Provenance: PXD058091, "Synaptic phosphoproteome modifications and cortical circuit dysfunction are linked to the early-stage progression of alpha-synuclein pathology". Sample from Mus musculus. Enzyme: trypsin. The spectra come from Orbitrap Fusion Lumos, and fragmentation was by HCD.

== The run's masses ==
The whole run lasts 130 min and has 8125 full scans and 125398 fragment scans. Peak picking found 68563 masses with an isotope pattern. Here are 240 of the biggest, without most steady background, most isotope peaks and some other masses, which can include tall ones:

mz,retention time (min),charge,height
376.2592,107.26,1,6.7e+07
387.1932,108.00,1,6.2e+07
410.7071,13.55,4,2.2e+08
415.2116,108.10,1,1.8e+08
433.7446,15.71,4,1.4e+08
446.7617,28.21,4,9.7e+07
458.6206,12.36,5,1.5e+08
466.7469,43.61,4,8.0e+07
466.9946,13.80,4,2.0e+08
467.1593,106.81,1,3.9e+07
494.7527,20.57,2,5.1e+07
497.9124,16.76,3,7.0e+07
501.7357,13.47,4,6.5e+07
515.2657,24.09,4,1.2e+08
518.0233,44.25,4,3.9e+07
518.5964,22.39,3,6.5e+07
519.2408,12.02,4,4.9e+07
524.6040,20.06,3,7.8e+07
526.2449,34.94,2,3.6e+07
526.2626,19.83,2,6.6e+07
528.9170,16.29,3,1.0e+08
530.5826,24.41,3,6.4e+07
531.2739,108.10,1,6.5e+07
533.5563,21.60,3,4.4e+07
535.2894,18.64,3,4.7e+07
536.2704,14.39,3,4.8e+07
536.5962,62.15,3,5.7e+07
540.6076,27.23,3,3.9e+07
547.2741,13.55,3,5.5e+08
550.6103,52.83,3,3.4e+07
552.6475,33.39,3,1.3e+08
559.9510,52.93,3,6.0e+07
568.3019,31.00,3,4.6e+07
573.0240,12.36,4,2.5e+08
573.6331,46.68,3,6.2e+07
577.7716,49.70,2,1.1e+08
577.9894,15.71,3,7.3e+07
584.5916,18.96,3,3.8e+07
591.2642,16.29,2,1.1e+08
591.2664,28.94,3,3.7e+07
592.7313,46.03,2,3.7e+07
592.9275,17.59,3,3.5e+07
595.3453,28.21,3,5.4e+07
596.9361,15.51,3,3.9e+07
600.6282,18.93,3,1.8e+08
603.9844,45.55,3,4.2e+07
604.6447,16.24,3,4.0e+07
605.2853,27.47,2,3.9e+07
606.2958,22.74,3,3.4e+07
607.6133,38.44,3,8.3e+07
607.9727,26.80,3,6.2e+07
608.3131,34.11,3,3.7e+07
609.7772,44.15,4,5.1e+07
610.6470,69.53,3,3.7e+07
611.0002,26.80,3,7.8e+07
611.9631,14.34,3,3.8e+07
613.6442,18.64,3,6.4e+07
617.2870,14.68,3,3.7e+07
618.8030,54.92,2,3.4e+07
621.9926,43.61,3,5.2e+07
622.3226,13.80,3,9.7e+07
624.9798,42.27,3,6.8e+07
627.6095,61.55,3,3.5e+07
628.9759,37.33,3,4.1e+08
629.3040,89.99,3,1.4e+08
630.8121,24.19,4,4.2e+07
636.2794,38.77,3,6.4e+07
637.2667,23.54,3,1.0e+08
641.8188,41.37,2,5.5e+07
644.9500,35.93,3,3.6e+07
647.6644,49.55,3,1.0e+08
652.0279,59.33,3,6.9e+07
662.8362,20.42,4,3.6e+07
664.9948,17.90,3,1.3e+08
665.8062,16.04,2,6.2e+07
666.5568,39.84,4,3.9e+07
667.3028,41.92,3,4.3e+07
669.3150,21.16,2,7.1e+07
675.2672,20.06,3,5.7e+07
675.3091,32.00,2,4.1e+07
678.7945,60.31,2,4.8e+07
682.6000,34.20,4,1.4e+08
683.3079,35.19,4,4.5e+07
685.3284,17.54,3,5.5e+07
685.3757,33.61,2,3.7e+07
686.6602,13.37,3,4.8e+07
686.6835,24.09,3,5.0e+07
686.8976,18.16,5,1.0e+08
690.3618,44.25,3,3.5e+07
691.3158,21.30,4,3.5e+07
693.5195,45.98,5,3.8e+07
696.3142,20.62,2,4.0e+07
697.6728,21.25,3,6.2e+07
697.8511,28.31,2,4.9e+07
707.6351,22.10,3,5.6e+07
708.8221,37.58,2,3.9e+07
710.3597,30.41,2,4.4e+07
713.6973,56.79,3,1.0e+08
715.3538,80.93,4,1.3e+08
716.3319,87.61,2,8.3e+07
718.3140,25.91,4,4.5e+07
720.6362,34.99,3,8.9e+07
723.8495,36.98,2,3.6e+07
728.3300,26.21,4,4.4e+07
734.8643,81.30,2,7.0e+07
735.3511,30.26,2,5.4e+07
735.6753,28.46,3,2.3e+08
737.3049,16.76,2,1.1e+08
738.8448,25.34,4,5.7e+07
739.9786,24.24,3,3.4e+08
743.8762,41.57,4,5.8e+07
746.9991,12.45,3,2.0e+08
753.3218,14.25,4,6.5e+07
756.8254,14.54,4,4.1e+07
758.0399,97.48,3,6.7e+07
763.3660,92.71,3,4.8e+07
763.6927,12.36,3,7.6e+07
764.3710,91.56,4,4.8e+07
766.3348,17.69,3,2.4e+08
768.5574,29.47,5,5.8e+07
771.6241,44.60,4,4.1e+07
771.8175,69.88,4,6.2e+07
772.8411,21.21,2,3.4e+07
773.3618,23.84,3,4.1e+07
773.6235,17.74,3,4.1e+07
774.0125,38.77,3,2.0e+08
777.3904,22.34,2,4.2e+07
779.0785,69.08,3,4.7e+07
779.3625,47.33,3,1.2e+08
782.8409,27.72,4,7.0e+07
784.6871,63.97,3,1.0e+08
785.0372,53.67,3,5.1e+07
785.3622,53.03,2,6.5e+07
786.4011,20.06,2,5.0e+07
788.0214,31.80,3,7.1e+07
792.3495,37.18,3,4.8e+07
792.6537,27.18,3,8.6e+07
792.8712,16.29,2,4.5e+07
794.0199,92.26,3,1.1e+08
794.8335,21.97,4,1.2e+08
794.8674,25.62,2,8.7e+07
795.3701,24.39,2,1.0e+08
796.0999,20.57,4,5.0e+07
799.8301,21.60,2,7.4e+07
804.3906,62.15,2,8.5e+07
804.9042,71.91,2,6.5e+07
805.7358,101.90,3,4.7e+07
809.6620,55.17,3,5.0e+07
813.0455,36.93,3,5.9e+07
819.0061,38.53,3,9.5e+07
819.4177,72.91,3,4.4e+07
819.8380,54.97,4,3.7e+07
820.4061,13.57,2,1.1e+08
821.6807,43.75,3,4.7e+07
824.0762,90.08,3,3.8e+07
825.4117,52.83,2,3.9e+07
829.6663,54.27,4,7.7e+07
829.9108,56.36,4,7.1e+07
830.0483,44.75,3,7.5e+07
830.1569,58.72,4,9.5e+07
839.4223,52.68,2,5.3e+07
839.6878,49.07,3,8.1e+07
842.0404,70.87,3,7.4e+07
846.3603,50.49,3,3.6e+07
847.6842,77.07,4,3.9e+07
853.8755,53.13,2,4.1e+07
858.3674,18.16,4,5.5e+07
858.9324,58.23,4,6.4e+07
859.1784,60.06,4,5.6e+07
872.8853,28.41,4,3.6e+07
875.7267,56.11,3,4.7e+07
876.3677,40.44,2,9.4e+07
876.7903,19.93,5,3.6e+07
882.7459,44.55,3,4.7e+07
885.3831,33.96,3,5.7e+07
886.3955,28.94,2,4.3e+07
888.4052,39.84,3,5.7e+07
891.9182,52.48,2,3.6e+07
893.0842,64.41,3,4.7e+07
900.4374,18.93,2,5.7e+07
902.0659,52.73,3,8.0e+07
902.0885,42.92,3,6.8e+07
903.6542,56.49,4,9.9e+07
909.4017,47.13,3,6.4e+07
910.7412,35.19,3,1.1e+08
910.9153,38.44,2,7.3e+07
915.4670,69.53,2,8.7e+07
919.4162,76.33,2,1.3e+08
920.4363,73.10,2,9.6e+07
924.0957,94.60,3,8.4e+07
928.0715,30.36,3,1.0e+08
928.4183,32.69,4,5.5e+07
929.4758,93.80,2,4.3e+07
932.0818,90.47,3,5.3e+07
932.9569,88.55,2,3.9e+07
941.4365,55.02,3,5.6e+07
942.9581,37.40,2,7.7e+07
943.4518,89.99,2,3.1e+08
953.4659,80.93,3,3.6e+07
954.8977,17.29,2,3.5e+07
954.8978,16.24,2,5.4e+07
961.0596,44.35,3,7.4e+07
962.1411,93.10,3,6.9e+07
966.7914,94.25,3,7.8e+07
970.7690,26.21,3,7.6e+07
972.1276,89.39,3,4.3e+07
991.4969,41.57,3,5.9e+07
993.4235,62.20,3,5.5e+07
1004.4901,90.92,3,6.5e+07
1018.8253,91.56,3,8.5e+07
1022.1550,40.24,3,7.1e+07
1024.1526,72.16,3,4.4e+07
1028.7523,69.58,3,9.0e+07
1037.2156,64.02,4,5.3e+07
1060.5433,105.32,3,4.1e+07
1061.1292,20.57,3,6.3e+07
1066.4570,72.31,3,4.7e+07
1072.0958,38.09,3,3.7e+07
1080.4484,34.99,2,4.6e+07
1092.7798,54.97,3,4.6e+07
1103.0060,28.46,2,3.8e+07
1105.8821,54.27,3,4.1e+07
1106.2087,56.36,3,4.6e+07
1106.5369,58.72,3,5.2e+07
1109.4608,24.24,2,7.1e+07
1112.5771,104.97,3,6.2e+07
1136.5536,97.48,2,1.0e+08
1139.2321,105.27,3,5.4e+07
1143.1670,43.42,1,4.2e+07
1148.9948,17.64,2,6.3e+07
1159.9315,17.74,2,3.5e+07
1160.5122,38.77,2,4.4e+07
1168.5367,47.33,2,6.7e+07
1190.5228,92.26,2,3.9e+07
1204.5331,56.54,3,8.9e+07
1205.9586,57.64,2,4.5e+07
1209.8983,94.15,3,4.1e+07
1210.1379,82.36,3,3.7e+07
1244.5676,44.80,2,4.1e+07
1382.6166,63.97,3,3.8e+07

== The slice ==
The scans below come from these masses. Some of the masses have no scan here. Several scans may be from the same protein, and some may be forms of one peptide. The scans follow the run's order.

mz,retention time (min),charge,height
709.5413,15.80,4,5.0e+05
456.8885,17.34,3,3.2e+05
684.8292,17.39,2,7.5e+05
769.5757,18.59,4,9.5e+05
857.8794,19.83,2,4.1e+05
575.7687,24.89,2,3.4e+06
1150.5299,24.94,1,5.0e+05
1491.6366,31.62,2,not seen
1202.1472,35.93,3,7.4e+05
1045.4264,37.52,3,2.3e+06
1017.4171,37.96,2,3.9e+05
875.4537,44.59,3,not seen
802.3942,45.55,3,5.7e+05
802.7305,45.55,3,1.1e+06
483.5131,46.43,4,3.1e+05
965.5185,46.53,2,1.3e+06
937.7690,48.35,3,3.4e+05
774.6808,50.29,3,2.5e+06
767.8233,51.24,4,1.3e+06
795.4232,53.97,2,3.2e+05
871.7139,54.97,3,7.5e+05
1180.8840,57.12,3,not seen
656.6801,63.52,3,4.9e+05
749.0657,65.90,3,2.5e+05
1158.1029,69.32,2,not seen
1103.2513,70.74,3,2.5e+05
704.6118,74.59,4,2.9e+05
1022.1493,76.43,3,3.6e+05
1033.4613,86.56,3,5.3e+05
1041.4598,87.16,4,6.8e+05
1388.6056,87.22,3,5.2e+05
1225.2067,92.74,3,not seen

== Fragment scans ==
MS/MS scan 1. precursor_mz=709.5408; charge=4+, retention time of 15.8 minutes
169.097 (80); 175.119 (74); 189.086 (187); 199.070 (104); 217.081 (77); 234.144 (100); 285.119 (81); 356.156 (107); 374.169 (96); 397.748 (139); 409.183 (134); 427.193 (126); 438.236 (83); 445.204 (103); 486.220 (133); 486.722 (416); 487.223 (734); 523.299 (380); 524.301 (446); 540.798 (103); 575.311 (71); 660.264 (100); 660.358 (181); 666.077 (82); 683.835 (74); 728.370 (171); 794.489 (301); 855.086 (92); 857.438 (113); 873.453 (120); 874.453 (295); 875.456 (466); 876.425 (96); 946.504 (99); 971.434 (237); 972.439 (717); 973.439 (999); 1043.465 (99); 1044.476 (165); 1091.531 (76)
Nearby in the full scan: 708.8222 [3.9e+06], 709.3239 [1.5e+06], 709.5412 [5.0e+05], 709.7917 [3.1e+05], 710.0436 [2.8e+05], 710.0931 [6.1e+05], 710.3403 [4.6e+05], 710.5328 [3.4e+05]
Proposed peptide: DTDSTGSPDRDGM(ox)QPS(ph)PHEPPYHSK isolated at M+1 (unlikely) or DTDSTGS(ph)PDRDGM(ox)QPSPHEPPYHSK isolated at M+1 (unlikely)
The doubt is over which residue is modified.
From: SH3-containing GRB2-like protein 3-interacting protein 1 (Sgip1, Q8VD37), if the peptide is right
Assigned peaks for the first candidate: 189.086 = a2; 728.370 = y6; 199.070 = b2-H2O; 234.144 = y2; 217.081 = b2; 1091.531 = y9

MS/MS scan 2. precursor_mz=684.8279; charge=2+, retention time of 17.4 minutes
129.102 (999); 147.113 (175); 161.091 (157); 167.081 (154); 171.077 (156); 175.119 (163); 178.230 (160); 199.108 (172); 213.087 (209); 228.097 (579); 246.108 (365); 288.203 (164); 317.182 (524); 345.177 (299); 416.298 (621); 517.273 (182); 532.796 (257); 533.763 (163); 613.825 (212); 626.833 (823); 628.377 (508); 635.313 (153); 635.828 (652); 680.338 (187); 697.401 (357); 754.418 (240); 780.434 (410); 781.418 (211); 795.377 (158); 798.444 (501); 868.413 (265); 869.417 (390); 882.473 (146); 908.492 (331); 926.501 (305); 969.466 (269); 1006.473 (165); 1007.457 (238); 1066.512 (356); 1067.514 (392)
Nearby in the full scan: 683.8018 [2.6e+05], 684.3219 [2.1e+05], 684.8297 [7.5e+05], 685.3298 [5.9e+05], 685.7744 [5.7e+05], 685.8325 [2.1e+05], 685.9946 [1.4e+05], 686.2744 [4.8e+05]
Proposed peptide: STGVQTS(ph)PDLRK (confident)
From: Inhibitory synaptic factor 2A (Insyn2a, Q3USH1)
Assigned peaks: 129.102 = y1-H2O; 416.298 = y3; 228.097 = b3-H2O; 317.182 = a4; 628.377 = y5; 798.444 = y7-H3PO4; 246.108 = b3; 697.401 = y6-H3PO4; 926.501 = y8-H3PO4; 345.177 = b4; 1007.457 = y8-NH3; 147.113 = y1; 1006.473 = y8-H2O; 795.377 = y6; 161.091 = a2; 171.077 = b2-H2O

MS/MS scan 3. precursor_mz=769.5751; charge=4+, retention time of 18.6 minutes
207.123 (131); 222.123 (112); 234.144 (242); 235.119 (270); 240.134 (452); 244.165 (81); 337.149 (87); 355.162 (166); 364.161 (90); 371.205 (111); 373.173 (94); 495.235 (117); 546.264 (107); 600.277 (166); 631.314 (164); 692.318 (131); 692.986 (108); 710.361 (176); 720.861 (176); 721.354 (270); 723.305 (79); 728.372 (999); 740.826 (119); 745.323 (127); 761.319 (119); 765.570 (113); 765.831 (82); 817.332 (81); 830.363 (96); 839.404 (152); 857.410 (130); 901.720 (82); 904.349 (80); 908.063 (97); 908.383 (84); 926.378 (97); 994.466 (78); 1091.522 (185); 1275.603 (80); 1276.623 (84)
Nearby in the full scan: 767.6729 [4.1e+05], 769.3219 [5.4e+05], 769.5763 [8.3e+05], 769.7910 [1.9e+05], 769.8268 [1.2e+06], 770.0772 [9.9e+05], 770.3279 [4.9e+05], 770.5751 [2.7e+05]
Proposed peptide: EKDTDSTGS(ph)PDRDGMQPSPHEPPYHSK (possible) or EKDTDS(ph)TGSPDRDGMQPSPHEPPYHSK (unlikely) or EKDTDSTGSPDRDGMQPS(ph)PHEPPYHSK (unlikely) or EKDTDST(ph)GSPDRDGMQPSPHEPPYHSK (unlikely)
The doubt is over which residue is modified.
From: SH3-containing GRB2-like protein 3-interacting protein 1 (Sgip1, Q8VD37)
Assigned peaks for the first candidate: 728.372 = y6; 240.134 = b2-H2O; 235.119 = internal PH; 234.144 = y2; 1091.522 = y9; 710.361 = y6-H2O; 355.162 = b3-H2O; 631.314 = y5; 839.404 = y7-H2O; 207.123 = internal PH-CO; 692.318 = y18+++; 857.410 = y7; 495.235 = internal PPYH; 371.205 = y3; 546.264 = y9++; 373.173 = b3; 364.161 = internal PHE; 901.720 = y24+++; 817.332 = b8-NH3; 1275.603 = y11; 994.466 = y8

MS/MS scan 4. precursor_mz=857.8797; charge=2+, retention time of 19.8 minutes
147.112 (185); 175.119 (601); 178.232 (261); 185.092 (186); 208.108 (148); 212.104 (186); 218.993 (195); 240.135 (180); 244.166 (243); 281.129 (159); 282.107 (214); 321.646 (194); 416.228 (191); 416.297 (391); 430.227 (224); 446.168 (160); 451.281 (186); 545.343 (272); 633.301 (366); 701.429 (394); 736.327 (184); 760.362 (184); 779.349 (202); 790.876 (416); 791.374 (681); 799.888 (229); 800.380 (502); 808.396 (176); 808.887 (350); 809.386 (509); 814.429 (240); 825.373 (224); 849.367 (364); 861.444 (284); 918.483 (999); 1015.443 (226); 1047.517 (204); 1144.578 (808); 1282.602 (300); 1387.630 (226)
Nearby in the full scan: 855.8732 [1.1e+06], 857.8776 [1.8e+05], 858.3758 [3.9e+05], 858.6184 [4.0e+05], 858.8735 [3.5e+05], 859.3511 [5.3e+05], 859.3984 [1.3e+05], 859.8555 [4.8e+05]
Proposed peptide: QTSSS(ph)PEGC(cam)GVEIKR (unlikely) or QTS(ph)SSPEGC(cam)GVEIKR (unlikely) or QT(ph)SSSPEGC(cam)GVEIKR (unlikely) or QTSS(ph)SPEGC(cam)GVEIKR (unlikely)
The doubt is over which residue is modified.
From: DNA repair endonuclease XPF (Ercc4, Q9QZD4)
Assigned peaks for the first candidate: 918.483 = y8; 1144.578 = y10; 175.119 = y1; 809.386 = p-H3PO4++ 13C; 701.429 = y6; 416.297 = y3; 849.367 = p-NH3++; 808.887 = p-H3PO4++; 545.343 = y4; 1047.517 = y9; 212.104 = b2-H2O; 446.168 = internal C(cam)GVE

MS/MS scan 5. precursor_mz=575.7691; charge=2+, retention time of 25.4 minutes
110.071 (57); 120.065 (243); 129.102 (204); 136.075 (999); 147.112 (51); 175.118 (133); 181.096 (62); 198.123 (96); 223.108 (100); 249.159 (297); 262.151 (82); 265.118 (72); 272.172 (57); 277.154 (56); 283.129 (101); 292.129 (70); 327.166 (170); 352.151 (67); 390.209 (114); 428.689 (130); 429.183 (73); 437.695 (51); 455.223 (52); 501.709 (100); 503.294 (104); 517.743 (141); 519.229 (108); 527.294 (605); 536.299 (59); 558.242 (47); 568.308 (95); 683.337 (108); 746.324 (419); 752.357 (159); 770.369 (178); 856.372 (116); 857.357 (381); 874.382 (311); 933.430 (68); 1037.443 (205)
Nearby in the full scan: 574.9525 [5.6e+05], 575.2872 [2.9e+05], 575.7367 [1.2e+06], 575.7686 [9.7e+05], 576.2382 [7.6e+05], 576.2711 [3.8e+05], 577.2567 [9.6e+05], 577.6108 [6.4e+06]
Proposed peptide: IYQY(ph)IQSR (probable)
From: Dual specificity tyrosine-phosphorylation-regulated kinase 1A (Dyrk1a, Q61214) (or a close relative)
Assigned peaks: 136.075 = imm Y; 746.324 = y5; 857.357 = y6-NH3; 874.382 = y6; 249.159 = a2; 1037.443 = y7; 175.118 = y1; 428.689 = y6-H2O++; 856.372 = y6-H2O; 390.209 = y3; 519.229 = y7++; 503.294 = y4; 262.151 = y2; 429.183 = y6-NH3++; 292.129 = internal YQ; 277.154 = b2; 437.695 = y6++

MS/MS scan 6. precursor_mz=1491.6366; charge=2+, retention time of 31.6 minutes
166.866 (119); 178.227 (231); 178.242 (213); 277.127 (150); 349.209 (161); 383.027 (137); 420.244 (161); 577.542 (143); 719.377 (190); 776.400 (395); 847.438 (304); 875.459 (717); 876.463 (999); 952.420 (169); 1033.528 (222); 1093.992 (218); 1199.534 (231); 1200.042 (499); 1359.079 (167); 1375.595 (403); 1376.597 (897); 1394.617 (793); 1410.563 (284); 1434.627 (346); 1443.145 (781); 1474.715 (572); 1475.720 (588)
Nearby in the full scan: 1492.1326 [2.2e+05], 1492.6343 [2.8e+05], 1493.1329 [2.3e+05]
Proposed peptide: TTSQS(ph)PDAQASC(cam)GHPQTDSVAGPAMATTK (unlikely) or T(ph)TSQSPDAQASC(cam)GHPQTDSVAGPAMATTK (unlikely) or TTS(ph)QSPDAQASC(cam)GHPQTDSVAGPAMATTK (unlikely) or TT(ph)SQSPDAQASC(cam)GHPQTDSVAGPAMATTK (unlikely)
The doubt is over which residue is modified.
From: Diacylglycerol kinase eta (Dgkh, D3YXJ0)
Assigned peaks for the first candidate: 1475.720 = y15 13C; 1474.715 = y15; 1200.042 = y24++ 13C; 776.400 = y8; 847.438 = y9; 1410.563 = b14-H3PO4; 1199.534 = y24++; 1033.528 = y11; 719.377 = y7; 1359.079 = b27-H2O++; 349.209 = y3; 420.244 = y4

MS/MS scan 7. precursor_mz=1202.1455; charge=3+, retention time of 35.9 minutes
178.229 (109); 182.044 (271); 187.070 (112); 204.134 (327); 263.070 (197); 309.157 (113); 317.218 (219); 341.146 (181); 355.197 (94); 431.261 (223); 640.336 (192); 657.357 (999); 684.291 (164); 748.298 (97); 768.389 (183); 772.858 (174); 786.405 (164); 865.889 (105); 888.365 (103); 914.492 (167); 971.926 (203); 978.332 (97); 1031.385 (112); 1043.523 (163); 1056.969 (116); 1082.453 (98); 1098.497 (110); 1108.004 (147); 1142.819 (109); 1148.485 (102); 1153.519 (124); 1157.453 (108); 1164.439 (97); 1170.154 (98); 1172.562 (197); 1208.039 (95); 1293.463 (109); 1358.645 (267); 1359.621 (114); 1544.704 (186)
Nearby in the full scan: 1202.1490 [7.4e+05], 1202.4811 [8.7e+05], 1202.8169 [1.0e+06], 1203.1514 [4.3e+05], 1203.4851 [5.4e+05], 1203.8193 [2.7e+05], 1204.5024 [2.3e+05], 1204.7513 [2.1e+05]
Proposed peptide: DM(ox)KGGQDDDDAETGLT(ph)EGEGEGEEEKEPENLGK (likely) or DM(ox)KGGQDDDDAET(ph)GLTEGEGEGEEEKEPENLGK (unlikely)
The doubt is over which residue is modified.
From: Synaptotagmin-2 (Syt2, P46097)
Assigned peaks for the first candidate: 657.357 = y6; 204.134 = y2; 1358.645 = y12; 431.261 = y4; 317.218 = y3; 971.926 = y18-H3PO4++; 263.070 = b2; 640.336 = y6-NH3; 1544.704 = y14; 768.389 = y7-H2O; 341.146 = internal PEN; 772.858 = y14++; 914.492 = y8; 684.291 = b7-CH4SO; 786.405 = y7; 1043.523 = y9; 1056.969 = y20-H3PO4++; 187.070 = internal DA; 1293.463 = b12; 865.889 = y16++; 748.298 = b7; 355.197 = internal KEP

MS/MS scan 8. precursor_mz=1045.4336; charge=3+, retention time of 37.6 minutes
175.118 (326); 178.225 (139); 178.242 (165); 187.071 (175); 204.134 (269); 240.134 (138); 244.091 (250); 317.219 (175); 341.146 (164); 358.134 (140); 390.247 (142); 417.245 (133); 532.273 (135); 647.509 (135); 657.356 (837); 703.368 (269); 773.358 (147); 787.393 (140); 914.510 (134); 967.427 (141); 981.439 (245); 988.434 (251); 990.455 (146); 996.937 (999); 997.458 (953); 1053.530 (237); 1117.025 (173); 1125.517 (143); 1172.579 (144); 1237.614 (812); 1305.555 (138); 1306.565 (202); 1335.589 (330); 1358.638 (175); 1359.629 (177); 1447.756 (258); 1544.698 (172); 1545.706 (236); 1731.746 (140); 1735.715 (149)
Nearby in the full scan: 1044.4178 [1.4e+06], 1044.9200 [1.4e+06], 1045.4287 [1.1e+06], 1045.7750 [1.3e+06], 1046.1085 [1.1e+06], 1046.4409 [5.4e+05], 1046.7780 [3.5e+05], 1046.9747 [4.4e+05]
Proposed peptide: GGQDDDDAETGLTEGEGEGEEEKEPENLGK (probable)
From: Synaptotagmin-2 (Syt2, P46097)
Assigned peaks: 657.356 = y6; 204.134 = y2; 1545.706 = y14 13C; 317.219 = y3; 1358.638 = y12; 1544.698 = y14; 1172.579 = y10; 358.134 = b4

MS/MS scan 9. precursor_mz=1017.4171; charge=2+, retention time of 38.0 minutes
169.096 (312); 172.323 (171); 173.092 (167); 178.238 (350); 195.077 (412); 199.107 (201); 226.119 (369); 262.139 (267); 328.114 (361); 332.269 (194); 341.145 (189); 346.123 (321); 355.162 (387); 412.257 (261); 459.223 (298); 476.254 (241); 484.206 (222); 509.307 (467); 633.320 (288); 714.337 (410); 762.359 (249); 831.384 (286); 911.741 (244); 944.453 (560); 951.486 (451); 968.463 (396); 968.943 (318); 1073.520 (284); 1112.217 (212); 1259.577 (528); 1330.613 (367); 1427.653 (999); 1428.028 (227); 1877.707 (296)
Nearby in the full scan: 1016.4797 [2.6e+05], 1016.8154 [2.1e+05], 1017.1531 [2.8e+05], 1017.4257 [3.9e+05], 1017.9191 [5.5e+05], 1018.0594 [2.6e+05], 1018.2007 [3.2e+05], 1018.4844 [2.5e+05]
Proposed peptide: ETDYPAGEELS(ph)ESGQVDK (confident)
From: C-Jun-amino-terminal kinase-interacting protein 4 (Spag9, Q58A65)
Assigned peaks: 1427.653 = y14-H3PO4; 944.453 = y9-H3PO4; 1259.577 = y12-H3PO4; 714.337 = y14-H3PO4++; 355.162 = internal PAGE; 226.119 = internal PAG; 1330.613 = y13-H3PO4; 328.114 = b3-H2O; 346.123 = b3; 169.096 = internal PA; 633.320 = y6; 831.384 = y8-H3PO4; 1073.520 = y10-H3PO4; 262.139 = y2; 762.359 = y7; 484.206 = internal PAGEE

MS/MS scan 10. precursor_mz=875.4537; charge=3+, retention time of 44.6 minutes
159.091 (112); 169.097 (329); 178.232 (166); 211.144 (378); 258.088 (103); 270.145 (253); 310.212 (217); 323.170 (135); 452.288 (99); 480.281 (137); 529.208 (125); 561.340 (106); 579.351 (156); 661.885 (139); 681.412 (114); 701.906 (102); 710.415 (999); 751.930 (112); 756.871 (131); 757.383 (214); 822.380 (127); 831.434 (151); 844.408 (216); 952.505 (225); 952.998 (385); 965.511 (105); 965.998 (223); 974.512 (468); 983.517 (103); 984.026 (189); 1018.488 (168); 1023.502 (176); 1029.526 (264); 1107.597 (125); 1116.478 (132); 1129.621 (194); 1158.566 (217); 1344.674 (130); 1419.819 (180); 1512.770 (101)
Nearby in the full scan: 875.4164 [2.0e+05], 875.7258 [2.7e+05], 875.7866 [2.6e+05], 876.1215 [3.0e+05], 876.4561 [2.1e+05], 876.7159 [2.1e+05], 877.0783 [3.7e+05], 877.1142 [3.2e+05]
Proposed peptide: PATPLVPC(cam)STT(ph)PPPPPPRPPSRPK (probable)
From: SH3-containing GRB2-like protein 3-interacting protein 1 (Sgip1, Q8VD37)
Assigned peaks: 710.415 = y13++; 974.512 = y18-H3PO4++; 211.144 = internal PL; 169.097 = b2; 270.145 = b3; 310.212 = internal PLV; 1419.819 = y13; 1023.502 = y18++; 579.351 = b6; 661.885 = y12++; 480.281 = b5; 751.930 = y14-H3PO4++; 561.340 = b6-H2O; 258.088 = internal PC(cam); 701.906 = y13-NH3++; 452.288 = a5

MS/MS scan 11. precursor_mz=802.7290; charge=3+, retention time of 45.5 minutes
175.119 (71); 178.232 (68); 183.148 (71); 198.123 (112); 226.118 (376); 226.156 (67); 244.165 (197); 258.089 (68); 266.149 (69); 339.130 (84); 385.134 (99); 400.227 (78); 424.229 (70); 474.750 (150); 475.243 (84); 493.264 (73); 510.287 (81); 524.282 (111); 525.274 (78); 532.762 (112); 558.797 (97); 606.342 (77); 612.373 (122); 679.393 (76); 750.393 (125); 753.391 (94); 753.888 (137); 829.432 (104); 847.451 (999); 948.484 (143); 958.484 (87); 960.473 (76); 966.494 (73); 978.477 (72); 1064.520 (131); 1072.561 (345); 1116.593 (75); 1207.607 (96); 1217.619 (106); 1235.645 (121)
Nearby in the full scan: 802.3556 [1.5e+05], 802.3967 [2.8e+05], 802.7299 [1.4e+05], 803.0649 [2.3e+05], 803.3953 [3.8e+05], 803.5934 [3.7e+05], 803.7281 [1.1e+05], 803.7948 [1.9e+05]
Proposed peptide: DKRPLS(ph)GPDVSTPQPGSLTSGTK isolated at M+1 (probable)
From: Serine/threonine-protein kinase PAK 4 (Pak4, Q8BTW9)
Assigned peaks: 847.451 = y9; 226.118 = b2-H2O; 1072.561 = y11; 474.750 = b9-H3PO4++; 948.484 = b9-H3PO4; 750.393 = y8; 1235.645 = b12-H3PO4; 524.282 = b10-H3PO4++; 829.432 = y9-H2O; 958.484 = y10-NH3; 475.243 = y5-H2O; 400.227 = b3; 606.342 = y6; 679.393 = b6-H3PO4; 493.264 = y5; 424.229 = y9++

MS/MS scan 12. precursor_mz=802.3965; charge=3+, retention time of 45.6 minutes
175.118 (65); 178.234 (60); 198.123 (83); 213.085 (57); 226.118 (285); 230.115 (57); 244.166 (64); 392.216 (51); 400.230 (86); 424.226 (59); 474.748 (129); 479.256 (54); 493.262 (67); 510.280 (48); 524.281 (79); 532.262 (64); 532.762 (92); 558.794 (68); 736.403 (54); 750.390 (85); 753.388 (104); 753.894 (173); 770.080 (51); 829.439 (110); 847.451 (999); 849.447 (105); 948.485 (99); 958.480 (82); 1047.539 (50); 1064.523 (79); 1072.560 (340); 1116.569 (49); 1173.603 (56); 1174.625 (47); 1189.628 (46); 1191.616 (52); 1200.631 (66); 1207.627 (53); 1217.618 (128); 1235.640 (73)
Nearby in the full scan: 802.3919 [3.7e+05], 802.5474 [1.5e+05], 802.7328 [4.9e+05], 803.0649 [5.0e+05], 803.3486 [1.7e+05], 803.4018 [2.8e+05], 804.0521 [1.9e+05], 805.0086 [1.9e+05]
Proposed peptide: DKRPLS(ph)GPDVSTPQPGSLTSGTK (probable)
From: Serine/threonine-protein kinase PAK 4 (Pak4, Q8BTW9)
Assigned peaks: 847.451 = y9; 1072.560 = y11; 226.118 = b2-H2O; 474.748 = b9-H3PO4++; 829.439 = y9-H2O; 948.485 = b9-H3PO4; 400.230 = b3; 750.390 = y8; 958.480 = y10-NH3; 524.281 = b10-H3PO4++; 1235.640 = b12-H3PO4; 493.262 = y5; 424.226 = y9++; 213.085 = internal PD; 1173.603 = y12; 479.256 = y10-H2O++; 736.403 = b7-H3PO4; 392.216 = y4; 1047.539 = b10-H3PO4

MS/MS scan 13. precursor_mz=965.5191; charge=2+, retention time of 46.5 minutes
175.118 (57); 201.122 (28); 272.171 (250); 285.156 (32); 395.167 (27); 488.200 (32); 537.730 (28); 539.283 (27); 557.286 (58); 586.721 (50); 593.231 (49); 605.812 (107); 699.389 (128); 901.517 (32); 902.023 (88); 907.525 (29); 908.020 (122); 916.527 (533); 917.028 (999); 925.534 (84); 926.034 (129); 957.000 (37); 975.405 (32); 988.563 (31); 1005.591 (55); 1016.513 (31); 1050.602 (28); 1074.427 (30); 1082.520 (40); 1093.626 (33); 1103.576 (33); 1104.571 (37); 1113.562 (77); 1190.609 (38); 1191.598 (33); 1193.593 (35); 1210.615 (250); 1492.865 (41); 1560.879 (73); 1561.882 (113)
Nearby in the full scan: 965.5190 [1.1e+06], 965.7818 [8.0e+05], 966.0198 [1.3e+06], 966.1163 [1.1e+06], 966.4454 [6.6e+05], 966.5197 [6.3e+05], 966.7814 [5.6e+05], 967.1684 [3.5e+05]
Proposed peptide: ASIGNIALSPSPVRKS(ph)PR (possible) or ASIGNIALSPS(ph)PVRKSPR (unlikely)
The doubt is over which residue is modified.
From: SH3-containing GRB2-like protein 3-interacting protein 1 (Sgip1, Q8VD37), if the peptide is right
Assigned peaks for the first candidate: 917.028 = p-H3PO4++ 13C; 916.527 = p-H3PO4++; 272.171 = y2; 1561.882 = b16-H3PO4 13C; 1560.879 = b16-H3PO4; 175.118 = y1; 1005.591 = y9-H3PO4; 1190.609 = y10; 957.000 = p-NH3++; 1104.571 = y9 13C; 1103.576 = y9; 285.156 = internal IGN; 539.283 = b6-NH3

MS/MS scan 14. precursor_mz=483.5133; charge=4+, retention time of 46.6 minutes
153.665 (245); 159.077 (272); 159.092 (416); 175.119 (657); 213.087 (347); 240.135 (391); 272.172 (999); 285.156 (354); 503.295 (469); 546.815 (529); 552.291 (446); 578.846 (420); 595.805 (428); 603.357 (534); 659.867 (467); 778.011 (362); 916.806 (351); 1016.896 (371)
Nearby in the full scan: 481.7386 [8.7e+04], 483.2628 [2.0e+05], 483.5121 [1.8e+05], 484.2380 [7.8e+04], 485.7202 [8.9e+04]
Proposed peptide: ASIGNIALSPSPVRKS(ph)PR isolated at M+1 (possible) or ASIGNIALSPS(ph)PVRKSPR isolated at M+1 (possible)
The doubt is over which residue is modified.
From: SH3-containing GRB2-like protein 3-interacting protein 1 (Sgip1, Q8VD37)
Assigned peaks for the first candidate: 272.172 = y2; 175.119 = y1; 603.357 = y11-H3PO4++; 546.815 = y10-H3PO4++; 503.295 = y9-H3PO4++; 552.291 = y9++; 595.805 = y10++; 285.156 = internal IGN; 159.077 = b2

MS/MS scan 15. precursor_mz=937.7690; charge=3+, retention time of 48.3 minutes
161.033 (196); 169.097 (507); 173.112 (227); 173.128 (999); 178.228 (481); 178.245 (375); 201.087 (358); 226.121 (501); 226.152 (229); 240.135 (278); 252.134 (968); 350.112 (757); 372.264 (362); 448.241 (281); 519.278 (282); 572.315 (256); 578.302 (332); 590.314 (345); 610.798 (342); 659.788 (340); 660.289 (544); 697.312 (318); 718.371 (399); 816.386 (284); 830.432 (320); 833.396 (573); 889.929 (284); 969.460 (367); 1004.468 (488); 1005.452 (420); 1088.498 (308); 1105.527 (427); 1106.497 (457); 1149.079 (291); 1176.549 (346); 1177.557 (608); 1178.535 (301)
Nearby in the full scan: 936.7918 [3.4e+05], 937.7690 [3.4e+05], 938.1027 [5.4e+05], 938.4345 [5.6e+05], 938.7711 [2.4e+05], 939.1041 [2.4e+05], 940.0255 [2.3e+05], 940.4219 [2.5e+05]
Proposed peptide: TVPAT(ph)PPRTGS(ph)PLTVATGNDQAATEAK (possible) or T(ph)VPATPPRTGS(ph)PLTVATGNDQAATEAK (unlikely) or TVPATPPRTGS(ph)PLT(ph)VATGNDQAATEAK (unlikely) or T(ph)VPAT(ph)PPRTGSPLTVATGNDQAATEAK (unlikely)
The doubt is over which residue is modified.
From: SH3-containing GRB2-like protein 3-interacting protein 1 (Sgip1, Q8VD37), if the peptide is right
Assigned peaks for the first candidate: 173.128 = a2; 350.112 = internal PAT(ph); 833.396 = y8; 1004.468 = y10; 718.371 = y7; 1176.549 = y12; 590.314 = y6; 1088.498 = y11-NH3; 519.278 = y5; 448.241 = y4

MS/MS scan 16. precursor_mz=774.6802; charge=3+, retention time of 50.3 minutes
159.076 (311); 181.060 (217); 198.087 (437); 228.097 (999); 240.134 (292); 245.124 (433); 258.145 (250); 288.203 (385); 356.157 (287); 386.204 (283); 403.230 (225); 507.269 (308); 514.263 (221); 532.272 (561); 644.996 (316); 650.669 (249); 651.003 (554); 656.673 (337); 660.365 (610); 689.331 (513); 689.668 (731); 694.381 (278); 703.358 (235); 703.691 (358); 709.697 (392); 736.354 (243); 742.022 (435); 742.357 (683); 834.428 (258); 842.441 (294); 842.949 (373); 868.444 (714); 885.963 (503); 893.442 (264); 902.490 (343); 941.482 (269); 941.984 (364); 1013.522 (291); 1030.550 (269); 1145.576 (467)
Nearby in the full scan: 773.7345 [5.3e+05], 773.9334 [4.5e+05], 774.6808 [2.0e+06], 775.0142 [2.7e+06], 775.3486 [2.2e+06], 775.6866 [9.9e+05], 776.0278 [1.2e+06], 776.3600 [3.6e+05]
Proposed peptide: SAS(ph)QSS(ph)LDKLDQELKEQQK (likely) or SAS(ph)QS(ph)SLDKLDQELKEQQK (unlikely) or S(ph)ASQSS(ph)LDKLDQELKEQQK (unlikely)
The doubt is over which residue is modified.
From: C-Jun-amino-terminal kinase-interacting protein 4 (Spag9, Q58A65)
Assigned peaks for the first candidate: 228.097 = b3-H3PO4; 742.357 = p-H3PO4+++ 13C; 660.365 = y5; 532.272 = y4; 885.963 = y15-H3PO4++; 1145.576 = y9; 742.022 = p-H3PO4+++; 842.949 = y14-H3PO4++ 13C; 902.490 = y7; 159.076 = b2; 507.269 = y8-NH3++; 842.441 = y14-H3PO4++; 1013.522 = y8-NH3; 356.157 = b4-H3PO4; 386.204 = y3-NH3; 1030.550 = y8; 258.145 = y2-NH3; 403.230 = y3; 514.263 = y4-H2O

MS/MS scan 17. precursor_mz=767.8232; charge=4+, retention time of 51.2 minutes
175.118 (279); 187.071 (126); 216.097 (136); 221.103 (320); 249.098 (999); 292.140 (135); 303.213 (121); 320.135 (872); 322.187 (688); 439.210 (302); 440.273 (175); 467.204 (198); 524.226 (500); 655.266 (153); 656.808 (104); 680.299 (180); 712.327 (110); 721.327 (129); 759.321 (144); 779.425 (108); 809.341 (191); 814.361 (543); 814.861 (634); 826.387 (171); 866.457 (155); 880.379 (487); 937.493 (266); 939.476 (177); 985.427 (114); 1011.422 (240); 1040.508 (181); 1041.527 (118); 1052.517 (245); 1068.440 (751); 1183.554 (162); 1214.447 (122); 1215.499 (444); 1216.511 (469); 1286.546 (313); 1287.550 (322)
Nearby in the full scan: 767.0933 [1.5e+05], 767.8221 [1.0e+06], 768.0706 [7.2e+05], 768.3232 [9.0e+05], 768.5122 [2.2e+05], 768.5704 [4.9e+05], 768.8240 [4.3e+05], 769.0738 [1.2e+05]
Proposed peptide: MNC(cam)S(ph)PTSQIDNIGEEEMDASTTHHKR (likely) or MNC(cam)SPTS(ph)QIDNIGEEEMDASTTHHKR (unlikely) or MNC(cam)SPT(ph)SQIDNIGEEEMDASTTHHKR (unlikely)
The doubt is over which residue is modified.
From: RAC-gamma serine/threonine-protein kinase (Akt3, Q9WUA6)
Assigned peaks for the first candidate: 814.861 = y14++ 13C; 814.361 = y14++; 175.118 = y1; 937.493 = y8; 1052.517 = y9; 440.273 = y3; 1183.554 = y10; 866.457 = y7; 721.327 = y12++; 303.213 = y2; 985.427 = y17++; 712.327 = y12-H2O++; 779.425 = y6; 656.808 = y11++

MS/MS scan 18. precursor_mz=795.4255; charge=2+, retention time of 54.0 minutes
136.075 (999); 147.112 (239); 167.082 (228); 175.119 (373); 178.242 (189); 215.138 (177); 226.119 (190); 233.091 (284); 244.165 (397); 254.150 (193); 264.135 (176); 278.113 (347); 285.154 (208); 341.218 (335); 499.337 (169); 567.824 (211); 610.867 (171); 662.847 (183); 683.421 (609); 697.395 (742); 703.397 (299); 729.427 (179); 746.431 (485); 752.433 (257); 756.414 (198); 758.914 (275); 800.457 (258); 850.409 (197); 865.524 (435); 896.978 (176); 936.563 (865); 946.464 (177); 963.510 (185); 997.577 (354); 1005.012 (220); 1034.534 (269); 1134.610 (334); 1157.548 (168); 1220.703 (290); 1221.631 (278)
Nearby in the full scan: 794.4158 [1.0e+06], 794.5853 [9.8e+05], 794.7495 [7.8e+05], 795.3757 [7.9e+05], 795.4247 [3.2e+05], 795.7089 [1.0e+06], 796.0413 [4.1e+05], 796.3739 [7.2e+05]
Proposed peptide: ASIGNIALS(ph)PSPVRK (confident)
From: SH3-containing GRB2-like protein 3-interacting protein 1 (Sgip1, Q8VD37)
Assigned peaks: 936.563 = y9-H3PO4; 683.421 = y6; 746.431 = p-H3PO4++; 865.524 = y8-H3PO4; 244.165 = a3; 1220.703 = y12-H3PO4; 1034.534 = y9; 752.433 = y7-H3PO4; 147.112 = y1; 285.154 = internal IGN; 850.409 = y7; 254.150 = b3-H2O; 963.510 = y8; 946.464 = y8-NH3; 610.867 = y12-H3PO4++; 499.337 = y4

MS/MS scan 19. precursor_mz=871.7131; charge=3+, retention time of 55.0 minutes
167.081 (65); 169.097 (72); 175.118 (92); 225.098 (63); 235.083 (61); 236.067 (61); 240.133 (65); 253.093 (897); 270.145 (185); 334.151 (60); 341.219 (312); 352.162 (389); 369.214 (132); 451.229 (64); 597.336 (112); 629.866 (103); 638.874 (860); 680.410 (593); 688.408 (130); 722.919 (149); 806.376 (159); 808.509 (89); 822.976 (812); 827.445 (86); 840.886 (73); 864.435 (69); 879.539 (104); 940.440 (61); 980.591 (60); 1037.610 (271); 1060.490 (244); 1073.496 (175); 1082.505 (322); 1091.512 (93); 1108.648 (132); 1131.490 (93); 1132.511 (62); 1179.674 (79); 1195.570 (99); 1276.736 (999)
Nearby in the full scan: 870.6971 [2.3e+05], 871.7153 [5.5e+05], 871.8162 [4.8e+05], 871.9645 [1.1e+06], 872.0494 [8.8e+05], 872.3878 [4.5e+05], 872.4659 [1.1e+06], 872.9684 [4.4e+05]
Proposed peptide: DHVPSTPTS(ph)PFGDSMESSTELRR (probable)
From: Microtubule cross-linking factor 1 (Mtcl1, Q3UHU5)
Assigned peaks: 253.093 = b2; 352.162 = b3; 1082.505 = y20-H3PO4++; 806.376 = y14++; 1195.570 = y10; 1091.512 = y9-NH3; 1131.490 = y20++; 175.118 = y1; 840.886 = y15-H3PO4++; 225.098 = a2; 235.083 = b2-H2O; 334.151 = b3-H2O

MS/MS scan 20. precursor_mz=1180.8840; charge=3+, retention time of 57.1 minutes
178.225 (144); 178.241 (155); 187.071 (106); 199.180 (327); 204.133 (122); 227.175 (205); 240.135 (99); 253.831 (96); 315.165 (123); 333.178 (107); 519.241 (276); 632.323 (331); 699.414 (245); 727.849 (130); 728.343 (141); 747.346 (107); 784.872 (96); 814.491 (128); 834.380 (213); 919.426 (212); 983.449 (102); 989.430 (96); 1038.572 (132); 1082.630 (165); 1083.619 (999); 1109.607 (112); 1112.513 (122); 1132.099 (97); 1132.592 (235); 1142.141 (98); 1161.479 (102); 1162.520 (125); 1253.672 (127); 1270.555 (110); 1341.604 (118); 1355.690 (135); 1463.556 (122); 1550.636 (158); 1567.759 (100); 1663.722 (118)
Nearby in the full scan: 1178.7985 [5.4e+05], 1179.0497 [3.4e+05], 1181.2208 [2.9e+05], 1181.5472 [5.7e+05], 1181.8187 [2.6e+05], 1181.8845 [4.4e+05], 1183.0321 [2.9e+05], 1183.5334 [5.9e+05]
Proposed peptide: LIAASSRPNQAGSEGQLVLSSSQS(ph)EESDLGEEGK (possible) or LIAASSRPNQAGSEGQLVLSSS(ph)QSEESDLGEEGK (unlikely) or LIAASSRPNQAGSEGQLVLSS(ph)SQSEESDLGEEGK (unlikely) or LIAASSRPNQAGSEGQLVLS(ph)SSQSEESDLGEEGK (unlikely)
The doubt is over which residue is modified.
From: DCC-interacting protein 13-alpha (Appl1, Q8K3H0)
Assigned peaks for the first candidate: 632.323 = y6; 199.180 = a2; 519.241 = y5; 699.414 = b7; 1132.592 = b23-H2O++; 834.380 = y8; 227.175 = b2; 1550.636 = y15-H3PO4; 1038.572 = b10; 1253.672 = b13; 315.165 = y3-H2O; 204.133 = y2; 1663.722 = y16-H3PO4; 1109.607 = b11; 333.178 = y3; 747.346 = y7; 187.071 = internal EG; 1161.479 = y11-H3PO4; 1567.759 = b16

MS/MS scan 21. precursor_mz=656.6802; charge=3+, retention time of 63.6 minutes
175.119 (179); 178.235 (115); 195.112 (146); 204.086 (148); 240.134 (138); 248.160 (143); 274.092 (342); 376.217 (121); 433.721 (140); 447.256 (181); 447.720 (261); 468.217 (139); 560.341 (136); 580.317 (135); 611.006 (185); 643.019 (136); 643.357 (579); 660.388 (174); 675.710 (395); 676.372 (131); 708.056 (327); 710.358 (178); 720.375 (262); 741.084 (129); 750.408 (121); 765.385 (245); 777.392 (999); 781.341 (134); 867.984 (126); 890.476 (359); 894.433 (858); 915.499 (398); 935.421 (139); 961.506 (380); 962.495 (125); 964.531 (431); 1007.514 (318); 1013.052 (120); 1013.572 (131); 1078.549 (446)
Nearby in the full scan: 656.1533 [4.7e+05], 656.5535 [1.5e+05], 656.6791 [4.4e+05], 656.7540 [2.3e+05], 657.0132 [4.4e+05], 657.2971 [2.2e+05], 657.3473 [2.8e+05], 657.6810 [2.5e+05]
Proposed peptide: LTVHEGQELALGC(cam)LAQTK (confident)
From: Immunoglobulin superfamily member 8 (Igsf8, Q8R366)
Assigned peaks: 777.392 = y7; 894.433 = b8; 1078.549 = b10; 961.506 = y9; 890.476 = y8; 1007.514 = b9; 720.375 = y6; 447.720 = b8++; 765.385 = b7; 447.256 = y4; 248.160 = y2; 560.341 = y5; 580.317 = b5; 376.217 = y3

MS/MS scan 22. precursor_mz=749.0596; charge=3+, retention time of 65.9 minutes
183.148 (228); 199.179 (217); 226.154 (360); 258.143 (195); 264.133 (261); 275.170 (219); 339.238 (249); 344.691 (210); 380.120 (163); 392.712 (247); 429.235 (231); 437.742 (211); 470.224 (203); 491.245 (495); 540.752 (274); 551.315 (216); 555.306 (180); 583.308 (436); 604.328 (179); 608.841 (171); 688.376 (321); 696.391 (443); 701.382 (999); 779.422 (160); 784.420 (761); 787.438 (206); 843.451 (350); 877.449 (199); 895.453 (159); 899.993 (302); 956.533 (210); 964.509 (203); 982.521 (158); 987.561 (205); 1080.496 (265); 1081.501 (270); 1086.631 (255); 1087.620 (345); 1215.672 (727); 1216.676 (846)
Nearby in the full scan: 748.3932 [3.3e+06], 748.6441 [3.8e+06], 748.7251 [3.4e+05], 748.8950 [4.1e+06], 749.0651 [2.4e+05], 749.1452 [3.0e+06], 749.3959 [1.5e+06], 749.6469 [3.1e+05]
Proposed peptide: no reliable match

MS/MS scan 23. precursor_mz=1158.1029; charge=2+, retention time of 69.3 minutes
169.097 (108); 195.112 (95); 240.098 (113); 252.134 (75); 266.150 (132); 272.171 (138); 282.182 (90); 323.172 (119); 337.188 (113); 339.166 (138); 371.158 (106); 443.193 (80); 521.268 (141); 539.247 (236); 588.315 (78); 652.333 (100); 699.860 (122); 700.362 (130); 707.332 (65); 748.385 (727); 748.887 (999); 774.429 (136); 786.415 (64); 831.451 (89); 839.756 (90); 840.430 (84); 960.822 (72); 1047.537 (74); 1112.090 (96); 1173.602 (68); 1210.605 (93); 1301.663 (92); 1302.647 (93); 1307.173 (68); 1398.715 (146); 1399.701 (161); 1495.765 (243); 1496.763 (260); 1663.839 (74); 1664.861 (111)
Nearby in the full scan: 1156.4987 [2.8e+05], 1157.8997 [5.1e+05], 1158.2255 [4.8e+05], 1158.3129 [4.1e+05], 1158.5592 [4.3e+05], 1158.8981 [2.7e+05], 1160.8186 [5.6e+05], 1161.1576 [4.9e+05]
Proposed peptide: IPADSPAPAPPGPTGSAGPPGPPGPR (probable)
From: SH3-containing GRB2-like protein 3-interacting protein 1 (Sgip1, Q8VD37)
Assigned peaks: 748.887 = y17++ 13C; 748.385 = y17++; 1496.763 = y17 13C; 1495.765 = y17; 539.247 = internal PADSPA; 1398.715 = y16; 272.171 = y2; 774.429 = y8; 266.150 = internal PAP; 700.362 = y16++ 13C; 699.860 = y16++; 323.172 = internal APPG; 337.188 = internal PAPA; 371.158 = internal PADS; 652.333 = b7; 1301.663 = y15; 282.182 = b3; 831.451 = y9; 252.134 = internal PPG; 1663.839 = y19

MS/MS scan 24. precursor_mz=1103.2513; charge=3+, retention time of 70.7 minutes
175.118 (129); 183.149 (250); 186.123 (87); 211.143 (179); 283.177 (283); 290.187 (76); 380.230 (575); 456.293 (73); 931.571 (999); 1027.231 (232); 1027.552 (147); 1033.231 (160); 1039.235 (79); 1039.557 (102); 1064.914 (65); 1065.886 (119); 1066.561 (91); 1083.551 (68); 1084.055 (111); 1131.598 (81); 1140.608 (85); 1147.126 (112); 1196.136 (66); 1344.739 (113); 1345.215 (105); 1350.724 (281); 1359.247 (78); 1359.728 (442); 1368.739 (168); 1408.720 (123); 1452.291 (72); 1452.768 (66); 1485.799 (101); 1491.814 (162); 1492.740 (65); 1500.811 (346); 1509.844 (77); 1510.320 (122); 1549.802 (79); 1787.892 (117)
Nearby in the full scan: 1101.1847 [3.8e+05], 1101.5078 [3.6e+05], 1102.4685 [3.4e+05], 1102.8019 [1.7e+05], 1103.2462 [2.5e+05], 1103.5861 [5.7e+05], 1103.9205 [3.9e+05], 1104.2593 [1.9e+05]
Proposed peptide: LPPGKPGVGDVSRPFSPPIHSSS(ph)PPPIAPLAR (unlikely) or LPPGKPGVGDVSRPFSPPIHS(ph)SSPPPIAPLAR (unlikely) or LPPGKPGVGDVSRPFSPPIHSS(ph)SPPPIAPLAR (unlikely) or LPPGKPGVGDVSRPFS(ph)PPIHSSSPPPIAPLAR (unlikely)
The doubt is over which residue is modified.
From: SH3-containing GRB2-like protein 3-interacting protein 1 (Sgip1, Q8VD37), if the peptide is right
Assigned peaks for the first candidate: 931.571 = y9; 380.230 = internal PPGK; 283.177 = internal PGK; 183.149 = a2; 211.143 = b2; 175.118 = y1; 1359.247 = y27-H3PO4++; 290.187 = b3-H2O; 456.293 = y4

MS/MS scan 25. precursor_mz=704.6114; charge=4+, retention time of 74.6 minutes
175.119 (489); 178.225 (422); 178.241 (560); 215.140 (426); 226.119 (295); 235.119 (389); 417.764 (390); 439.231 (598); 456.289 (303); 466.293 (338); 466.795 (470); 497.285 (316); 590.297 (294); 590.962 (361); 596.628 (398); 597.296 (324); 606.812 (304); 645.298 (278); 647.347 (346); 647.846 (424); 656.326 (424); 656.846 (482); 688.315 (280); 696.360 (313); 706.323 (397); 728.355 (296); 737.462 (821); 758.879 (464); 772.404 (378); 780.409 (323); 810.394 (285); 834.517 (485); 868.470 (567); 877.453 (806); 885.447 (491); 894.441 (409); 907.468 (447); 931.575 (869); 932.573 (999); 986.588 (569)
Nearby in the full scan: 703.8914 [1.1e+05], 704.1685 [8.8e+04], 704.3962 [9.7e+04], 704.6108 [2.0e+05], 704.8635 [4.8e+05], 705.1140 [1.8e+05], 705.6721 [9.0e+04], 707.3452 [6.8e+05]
Proposed peptide: PGVGDVSRPFSPPIHSSS(ph)PPPIAPLAR (unlikely) or PGVGDVSRPFS(ph)PPIHSSSPPPIAPLAR (unlikely) or PGVGDVSRPFSPPIHS(ph)SSPPPIAPLAR (unlikely) or PGVGDVSRPFSPPIHSS(ph)SPPPIAPLAR (unlikely)
The doubt is over which residue is modified.
From: SH3-containing GRB2-like protein 3-interacting protein 1 (Sgip1, Q8VD37), if the peptide is right
Assigned peaks for the first candidate: 932.573 = y9 13C; 931.575 = y9; 737.462 = y7; 175.119 = y1; 834.517 = y8; 417.764 = y8++; 772.404 = b15++; 466.293 = y9++; 456.289 = y4; 590.297 = b12-NH3++

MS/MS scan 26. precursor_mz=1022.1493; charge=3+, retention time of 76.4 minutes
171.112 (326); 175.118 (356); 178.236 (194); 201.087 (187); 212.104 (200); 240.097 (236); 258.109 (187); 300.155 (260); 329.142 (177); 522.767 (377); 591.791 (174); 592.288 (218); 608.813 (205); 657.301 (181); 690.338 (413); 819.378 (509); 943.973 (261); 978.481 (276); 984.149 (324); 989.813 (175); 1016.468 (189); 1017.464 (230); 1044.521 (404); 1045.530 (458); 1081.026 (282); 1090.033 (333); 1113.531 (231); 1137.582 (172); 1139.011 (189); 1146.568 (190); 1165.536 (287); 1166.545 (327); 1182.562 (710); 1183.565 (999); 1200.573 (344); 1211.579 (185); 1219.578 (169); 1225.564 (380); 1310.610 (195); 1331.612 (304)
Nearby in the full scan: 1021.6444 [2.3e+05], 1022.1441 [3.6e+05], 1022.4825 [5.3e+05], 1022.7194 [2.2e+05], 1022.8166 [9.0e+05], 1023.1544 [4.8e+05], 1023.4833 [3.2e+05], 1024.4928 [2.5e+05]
Proposed peptide: VAEQTFIKDDYLETLSS(ph)PKEC(cam)GLGQR (probable)
From: SH3-containing GRB2-like protein 3-interacting protein 1 (Sgip1, Q8VD37)
Assigned peaks: 819.378 = y7; 1045.530 = y9 13C; 690.338 = y6; 1044.521 = y9; 522.767 = y9++; 175.118 = y1; 1200.573 = y11-H3PO4; 171.112 = b2; 300.155 = b3; 1113.531 = y10-H3PO4; 1310.610 = b11; 1016.468 = p-NH3+++; 329.142 = internal AEQ

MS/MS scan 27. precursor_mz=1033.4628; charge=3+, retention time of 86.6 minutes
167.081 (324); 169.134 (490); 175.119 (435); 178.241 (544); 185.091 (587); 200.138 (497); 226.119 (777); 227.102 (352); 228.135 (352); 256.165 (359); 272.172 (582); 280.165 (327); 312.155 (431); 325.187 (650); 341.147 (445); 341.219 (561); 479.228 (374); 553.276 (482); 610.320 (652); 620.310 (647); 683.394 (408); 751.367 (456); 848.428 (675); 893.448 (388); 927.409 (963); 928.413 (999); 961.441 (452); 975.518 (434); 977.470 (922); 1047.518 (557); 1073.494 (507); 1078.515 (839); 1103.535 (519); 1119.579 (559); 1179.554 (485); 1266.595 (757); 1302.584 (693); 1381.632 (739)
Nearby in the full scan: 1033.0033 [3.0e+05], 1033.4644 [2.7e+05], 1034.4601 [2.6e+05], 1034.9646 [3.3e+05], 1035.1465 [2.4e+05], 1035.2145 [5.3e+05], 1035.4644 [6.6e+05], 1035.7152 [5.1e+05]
Proposed peptide: NIIEATHMYDNVAEAC(cam)STTEEVFNSPR (probable)
From: Rho GTPase-activating protein 35 (Arhgap35, Q91YM2)
Assigned peaks: 977.470 = y8; 1078.515 = y9; 1266.595 = y11; 1302.584 = b11; 848.428 = y7; 620.310 = y5; 272.172 = y2; 341.219 = b3; 1073.494 = b9; 200.138 = a2; 1179.554 = y10; 175.119 = y1; 228.135 = b2

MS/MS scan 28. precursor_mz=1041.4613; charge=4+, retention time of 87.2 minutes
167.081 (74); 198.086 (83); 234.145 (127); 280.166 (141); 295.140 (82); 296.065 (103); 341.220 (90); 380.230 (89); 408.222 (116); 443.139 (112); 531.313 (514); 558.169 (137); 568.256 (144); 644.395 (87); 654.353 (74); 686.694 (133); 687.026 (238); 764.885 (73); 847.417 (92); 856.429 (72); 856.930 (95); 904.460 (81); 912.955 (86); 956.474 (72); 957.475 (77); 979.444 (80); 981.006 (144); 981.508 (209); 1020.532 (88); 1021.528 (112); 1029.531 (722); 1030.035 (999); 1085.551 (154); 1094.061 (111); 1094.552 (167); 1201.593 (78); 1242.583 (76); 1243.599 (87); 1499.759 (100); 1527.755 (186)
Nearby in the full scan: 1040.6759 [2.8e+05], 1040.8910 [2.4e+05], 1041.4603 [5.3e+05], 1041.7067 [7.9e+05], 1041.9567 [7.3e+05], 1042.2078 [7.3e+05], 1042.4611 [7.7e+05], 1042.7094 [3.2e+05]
Proposed peptide: AGS(ph)PLC(cam)NSNLQDS(ph)EEDVEPPSYHLFREDATLPSLSK (possible) or AGS(ph)PLC(cam)NS(ph)NLQDSEEDVEPPSYHLFREDATLPSLSK (possible)
The doubt is over which residue is modified.
From: Rho GTPase-activating protein 35 (Arhgap35, Q91YM2)
Assigned peaks for the first candidate: 1030.035 = y18++ 13C; 1029.531 = y18++; 531.313 = y5; 687.026 = y18+++ 13C; 981.508 = y17++ 13C; 1085.551 = y19-NH3++; 981.006 = y17++; 568.256 = b6-H3PO4; 686.694 = y18+++; 234.145 = y2; 408.222 = b5-H3PO4; 1094.061 = y19++; 296.065 = b3; 1020.532 = y18-H2O++; 644.395 = y6; 198.086 = b3-H3PO4; 295.140 = b4-H3PO4; 654.353 = y17+++

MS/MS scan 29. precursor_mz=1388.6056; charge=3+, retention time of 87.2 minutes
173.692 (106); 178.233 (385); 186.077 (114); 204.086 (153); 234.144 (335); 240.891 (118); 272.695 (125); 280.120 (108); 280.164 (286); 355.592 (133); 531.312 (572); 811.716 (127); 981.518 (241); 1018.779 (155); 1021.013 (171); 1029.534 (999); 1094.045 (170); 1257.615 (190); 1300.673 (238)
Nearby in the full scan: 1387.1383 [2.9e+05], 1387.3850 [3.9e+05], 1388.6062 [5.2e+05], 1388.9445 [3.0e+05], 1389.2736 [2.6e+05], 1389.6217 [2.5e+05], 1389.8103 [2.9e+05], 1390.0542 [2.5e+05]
Proposed peptide: AGS(ph)PLC(cam)NSNLQDS(ph)EEDVEPPSYHLFREDATLPSLSK isolated at M+1 (unlikely) or AGS(ph)PLC(cam)NS(ph)NLQDSEEDVEPPSYHLFREDATLPSLSK isolated at M+1 (unlikely) or AGSPLC(cam)NS(ph)NLQDS(ph)EEDVEPPSYHLFREDATLPSLSK isolated at M+1 (unlikely)
The doubt is over which residue is modified.
From: Rho GTPase-activating protein 35 (Arhgap35, Q91YM2), if the peptide is right
Assigned peaks for the first candidate: 1029.534 = y18++; 531.312 = y5; 234.144 = y2; 1021.013 = y18-NH3++; 1094.045 = y19++

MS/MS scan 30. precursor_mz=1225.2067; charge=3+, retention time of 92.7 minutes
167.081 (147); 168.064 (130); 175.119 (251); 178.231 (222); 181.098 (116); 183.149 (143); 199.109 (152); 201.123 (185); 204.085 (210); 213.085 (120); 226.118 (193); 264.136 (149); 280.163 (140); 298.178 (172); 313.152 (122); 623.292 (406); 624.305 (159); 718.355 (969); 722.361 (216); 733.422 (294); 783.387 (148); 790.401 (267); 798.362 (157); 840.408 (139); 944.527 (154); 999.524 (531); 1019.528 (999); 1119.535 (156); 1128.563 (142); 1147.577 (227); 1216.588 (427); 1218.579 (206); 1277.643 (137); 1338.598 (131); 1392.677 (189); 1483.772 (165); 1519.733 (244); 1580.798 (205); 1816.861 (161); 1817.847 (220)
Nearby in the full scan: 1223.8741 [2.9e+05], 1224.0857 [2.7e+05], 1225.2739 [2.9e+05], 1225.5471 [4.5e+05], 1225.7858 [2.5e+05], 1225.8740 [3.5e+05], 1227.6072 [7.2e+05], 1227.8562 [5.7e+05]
Proposed peptide: unassigned

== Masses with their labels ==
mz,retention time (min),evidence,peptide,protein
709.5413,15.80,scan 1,DTDSTGSPDRDGM(ox)QPS(ph)PHEPPYHSK isolated at M+1 (only a guess),"Sgip1, if the peptide is right"
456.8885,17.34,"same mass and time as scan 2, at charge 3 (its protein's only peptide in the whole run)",STGVQTS(ph)PDLRK,Insyn2a (rests on one peptide)
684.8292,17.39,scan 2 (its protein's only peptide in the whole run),STGVQTS(ph)PDLRK,Insyn2a (rests on one peptide)
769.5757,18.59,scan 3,EKDTDSTGS(ph)PDRDGMQPSPHEPPYHSK (site uncertain),Sgip1
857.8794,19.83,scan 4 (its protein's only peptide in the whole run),QTSSS(ph)PEGC(cam)GVEIKR (site uncertain),Ercc4 (rests on one peptide)
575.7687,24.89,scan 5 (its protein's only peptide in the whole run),IYQY(ph)IQSR,Dyrk1a (or a close relative) (rests on one peptide)
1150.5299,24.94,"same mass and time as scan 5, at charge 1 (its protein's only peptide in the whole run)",IYQY(ph)IQSR,Dyrk1a (or a close relative) (rests on one peptide)
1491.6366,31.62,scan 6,TTSQS(ph)PDAQASC(cam)GHPQTDSVAGPAMATTK (site uncertain),Dgkh
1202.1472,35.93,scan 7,DM(ox)KGGQDDDDAETGLT(ph)EGEGEGEEEKEPENLGK (site uncertain),Syt2
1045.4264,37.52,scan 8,GGQDDDDAETGLTEGEGEGEEEKEPENLGK,Syt2
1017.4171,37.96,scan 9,ETDYPAGEELS(ph)ESGQVDK,Spag9
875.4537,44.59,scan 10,PATPLVPC(cam)STT(ph)PPPPPPRPPSRPK,Sgip1
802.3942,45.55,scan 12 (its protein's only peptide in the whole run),DKRPLS(ph)GPDVSTPQPGSLTSGTK,Pak4 (rests on one peptide)
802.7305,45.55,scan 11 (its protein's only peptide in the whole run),DKRPLS(ph)GPDVSTPQPGSLTSGTK isolated at M+1,Pak4 (rests on one peptide)
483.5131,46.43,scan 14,ASIGNIALSPSPVRKS(ph)PR isolated at M+1 (site uncertain),Sgip1
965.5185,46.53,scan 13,ASIGNIALSPSPVRKS(ph)PR (only a guess),"Sgip1, if the peptide is right"
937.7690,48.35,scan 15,TVPAT(ph)PPRTGS(ph)PLTVATGNDQAATEAK (only a guess),"Sgip1, if the peptide is right"
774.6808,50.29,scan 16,SAS(ph)QSS(ph)LDKLDQELKEQQK (site uncertain),Spag9
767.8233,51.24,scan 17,MNC(cam)S(ph)PTSQIDNIGEEEMDASTTHHKR (site uncertain),Akt3
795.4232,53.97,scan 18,ASIGNIALS(ph)PSPVRK,Sgip1
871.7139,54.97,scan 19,DHVPSTPTS(ph)PFGDSMESSTELRR,Mtcl1
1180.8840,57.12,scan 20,LIAASSRPNQAGSEGQLVLSSSQS(ph)EESDLGEEGK (site uncertain),Appl1
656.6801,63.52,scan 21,LTVHEGQELALGC(cam)LAQTK,Igsf8
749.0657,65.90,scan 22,no label,-
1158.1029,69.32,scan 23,IPADSPAPAPPGPTGSAGPPGPPGPR,Sgip1
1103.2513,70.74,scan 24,LPPGKPGVGDVSRPFSPPIHSSS(ph)PPPIAPLAR (only a guess),"Sgip1, if the peptide is right"
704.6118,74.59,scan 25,PGVGDVSRPFSPPIHSSS(ph)PPPIAPLAR (only a guess),"Sgip1, if the peptide is right"
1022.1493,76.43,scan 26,VAEQTFIKDDYLETLSS(ph)PKEC(cam)GLGQR,Sgip1
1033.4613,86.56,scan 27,NIIEATHMYDNVAEAC(cam)STTEEVFNSPR,Arhgap35
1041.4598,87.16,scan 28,AGS(ph)PLC(cam)NSNLQDS(ph)EEDVEPPSYHLFREDATLPSLSK (site uncertain),Arhgap35
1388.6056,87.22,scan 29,AGS(ph)PLC(cam)NSNLQDS(ph)EEDVEPPSYHLFREDATLPSLSK isolated at M+1 (only a guess),"Arhgap35, if the peptide is right"
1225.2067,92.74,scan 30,no label,-

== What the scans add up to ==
- Scans 3, 10, 14, 18, 23 and 26: 6 peptides of SH3-containing GRB2-like protein 3-interacting protein 1 (Sgip1, Q8VD37). These scans cover residues 19-45, 141-158, 342-367, 382-407 and 445-468 of its 806 residues. Scans 1, 13, 15, 24 and 25 may belong here too.
- Scans 7 and 8: 2 peptides of Synaptotagmin-2 (Syt2, P46097). These scans cover residues 113-145 of its 422 residues.
- Scans 9 and 16: 2 peptides of C-Jun-amino-terminal kinase-interacting protein 4 (Spag9, Q58A65). These scans cover residues 728-746 and 803-820 of its 1321 residues.
- Scans 27 and 28: 2 peptides of Rho GTPase-activating protein 35 (Arhgap35, Q91YM2). These scans cover residues 946-1008 of its 1499 residues. Scan 29 may belong here too.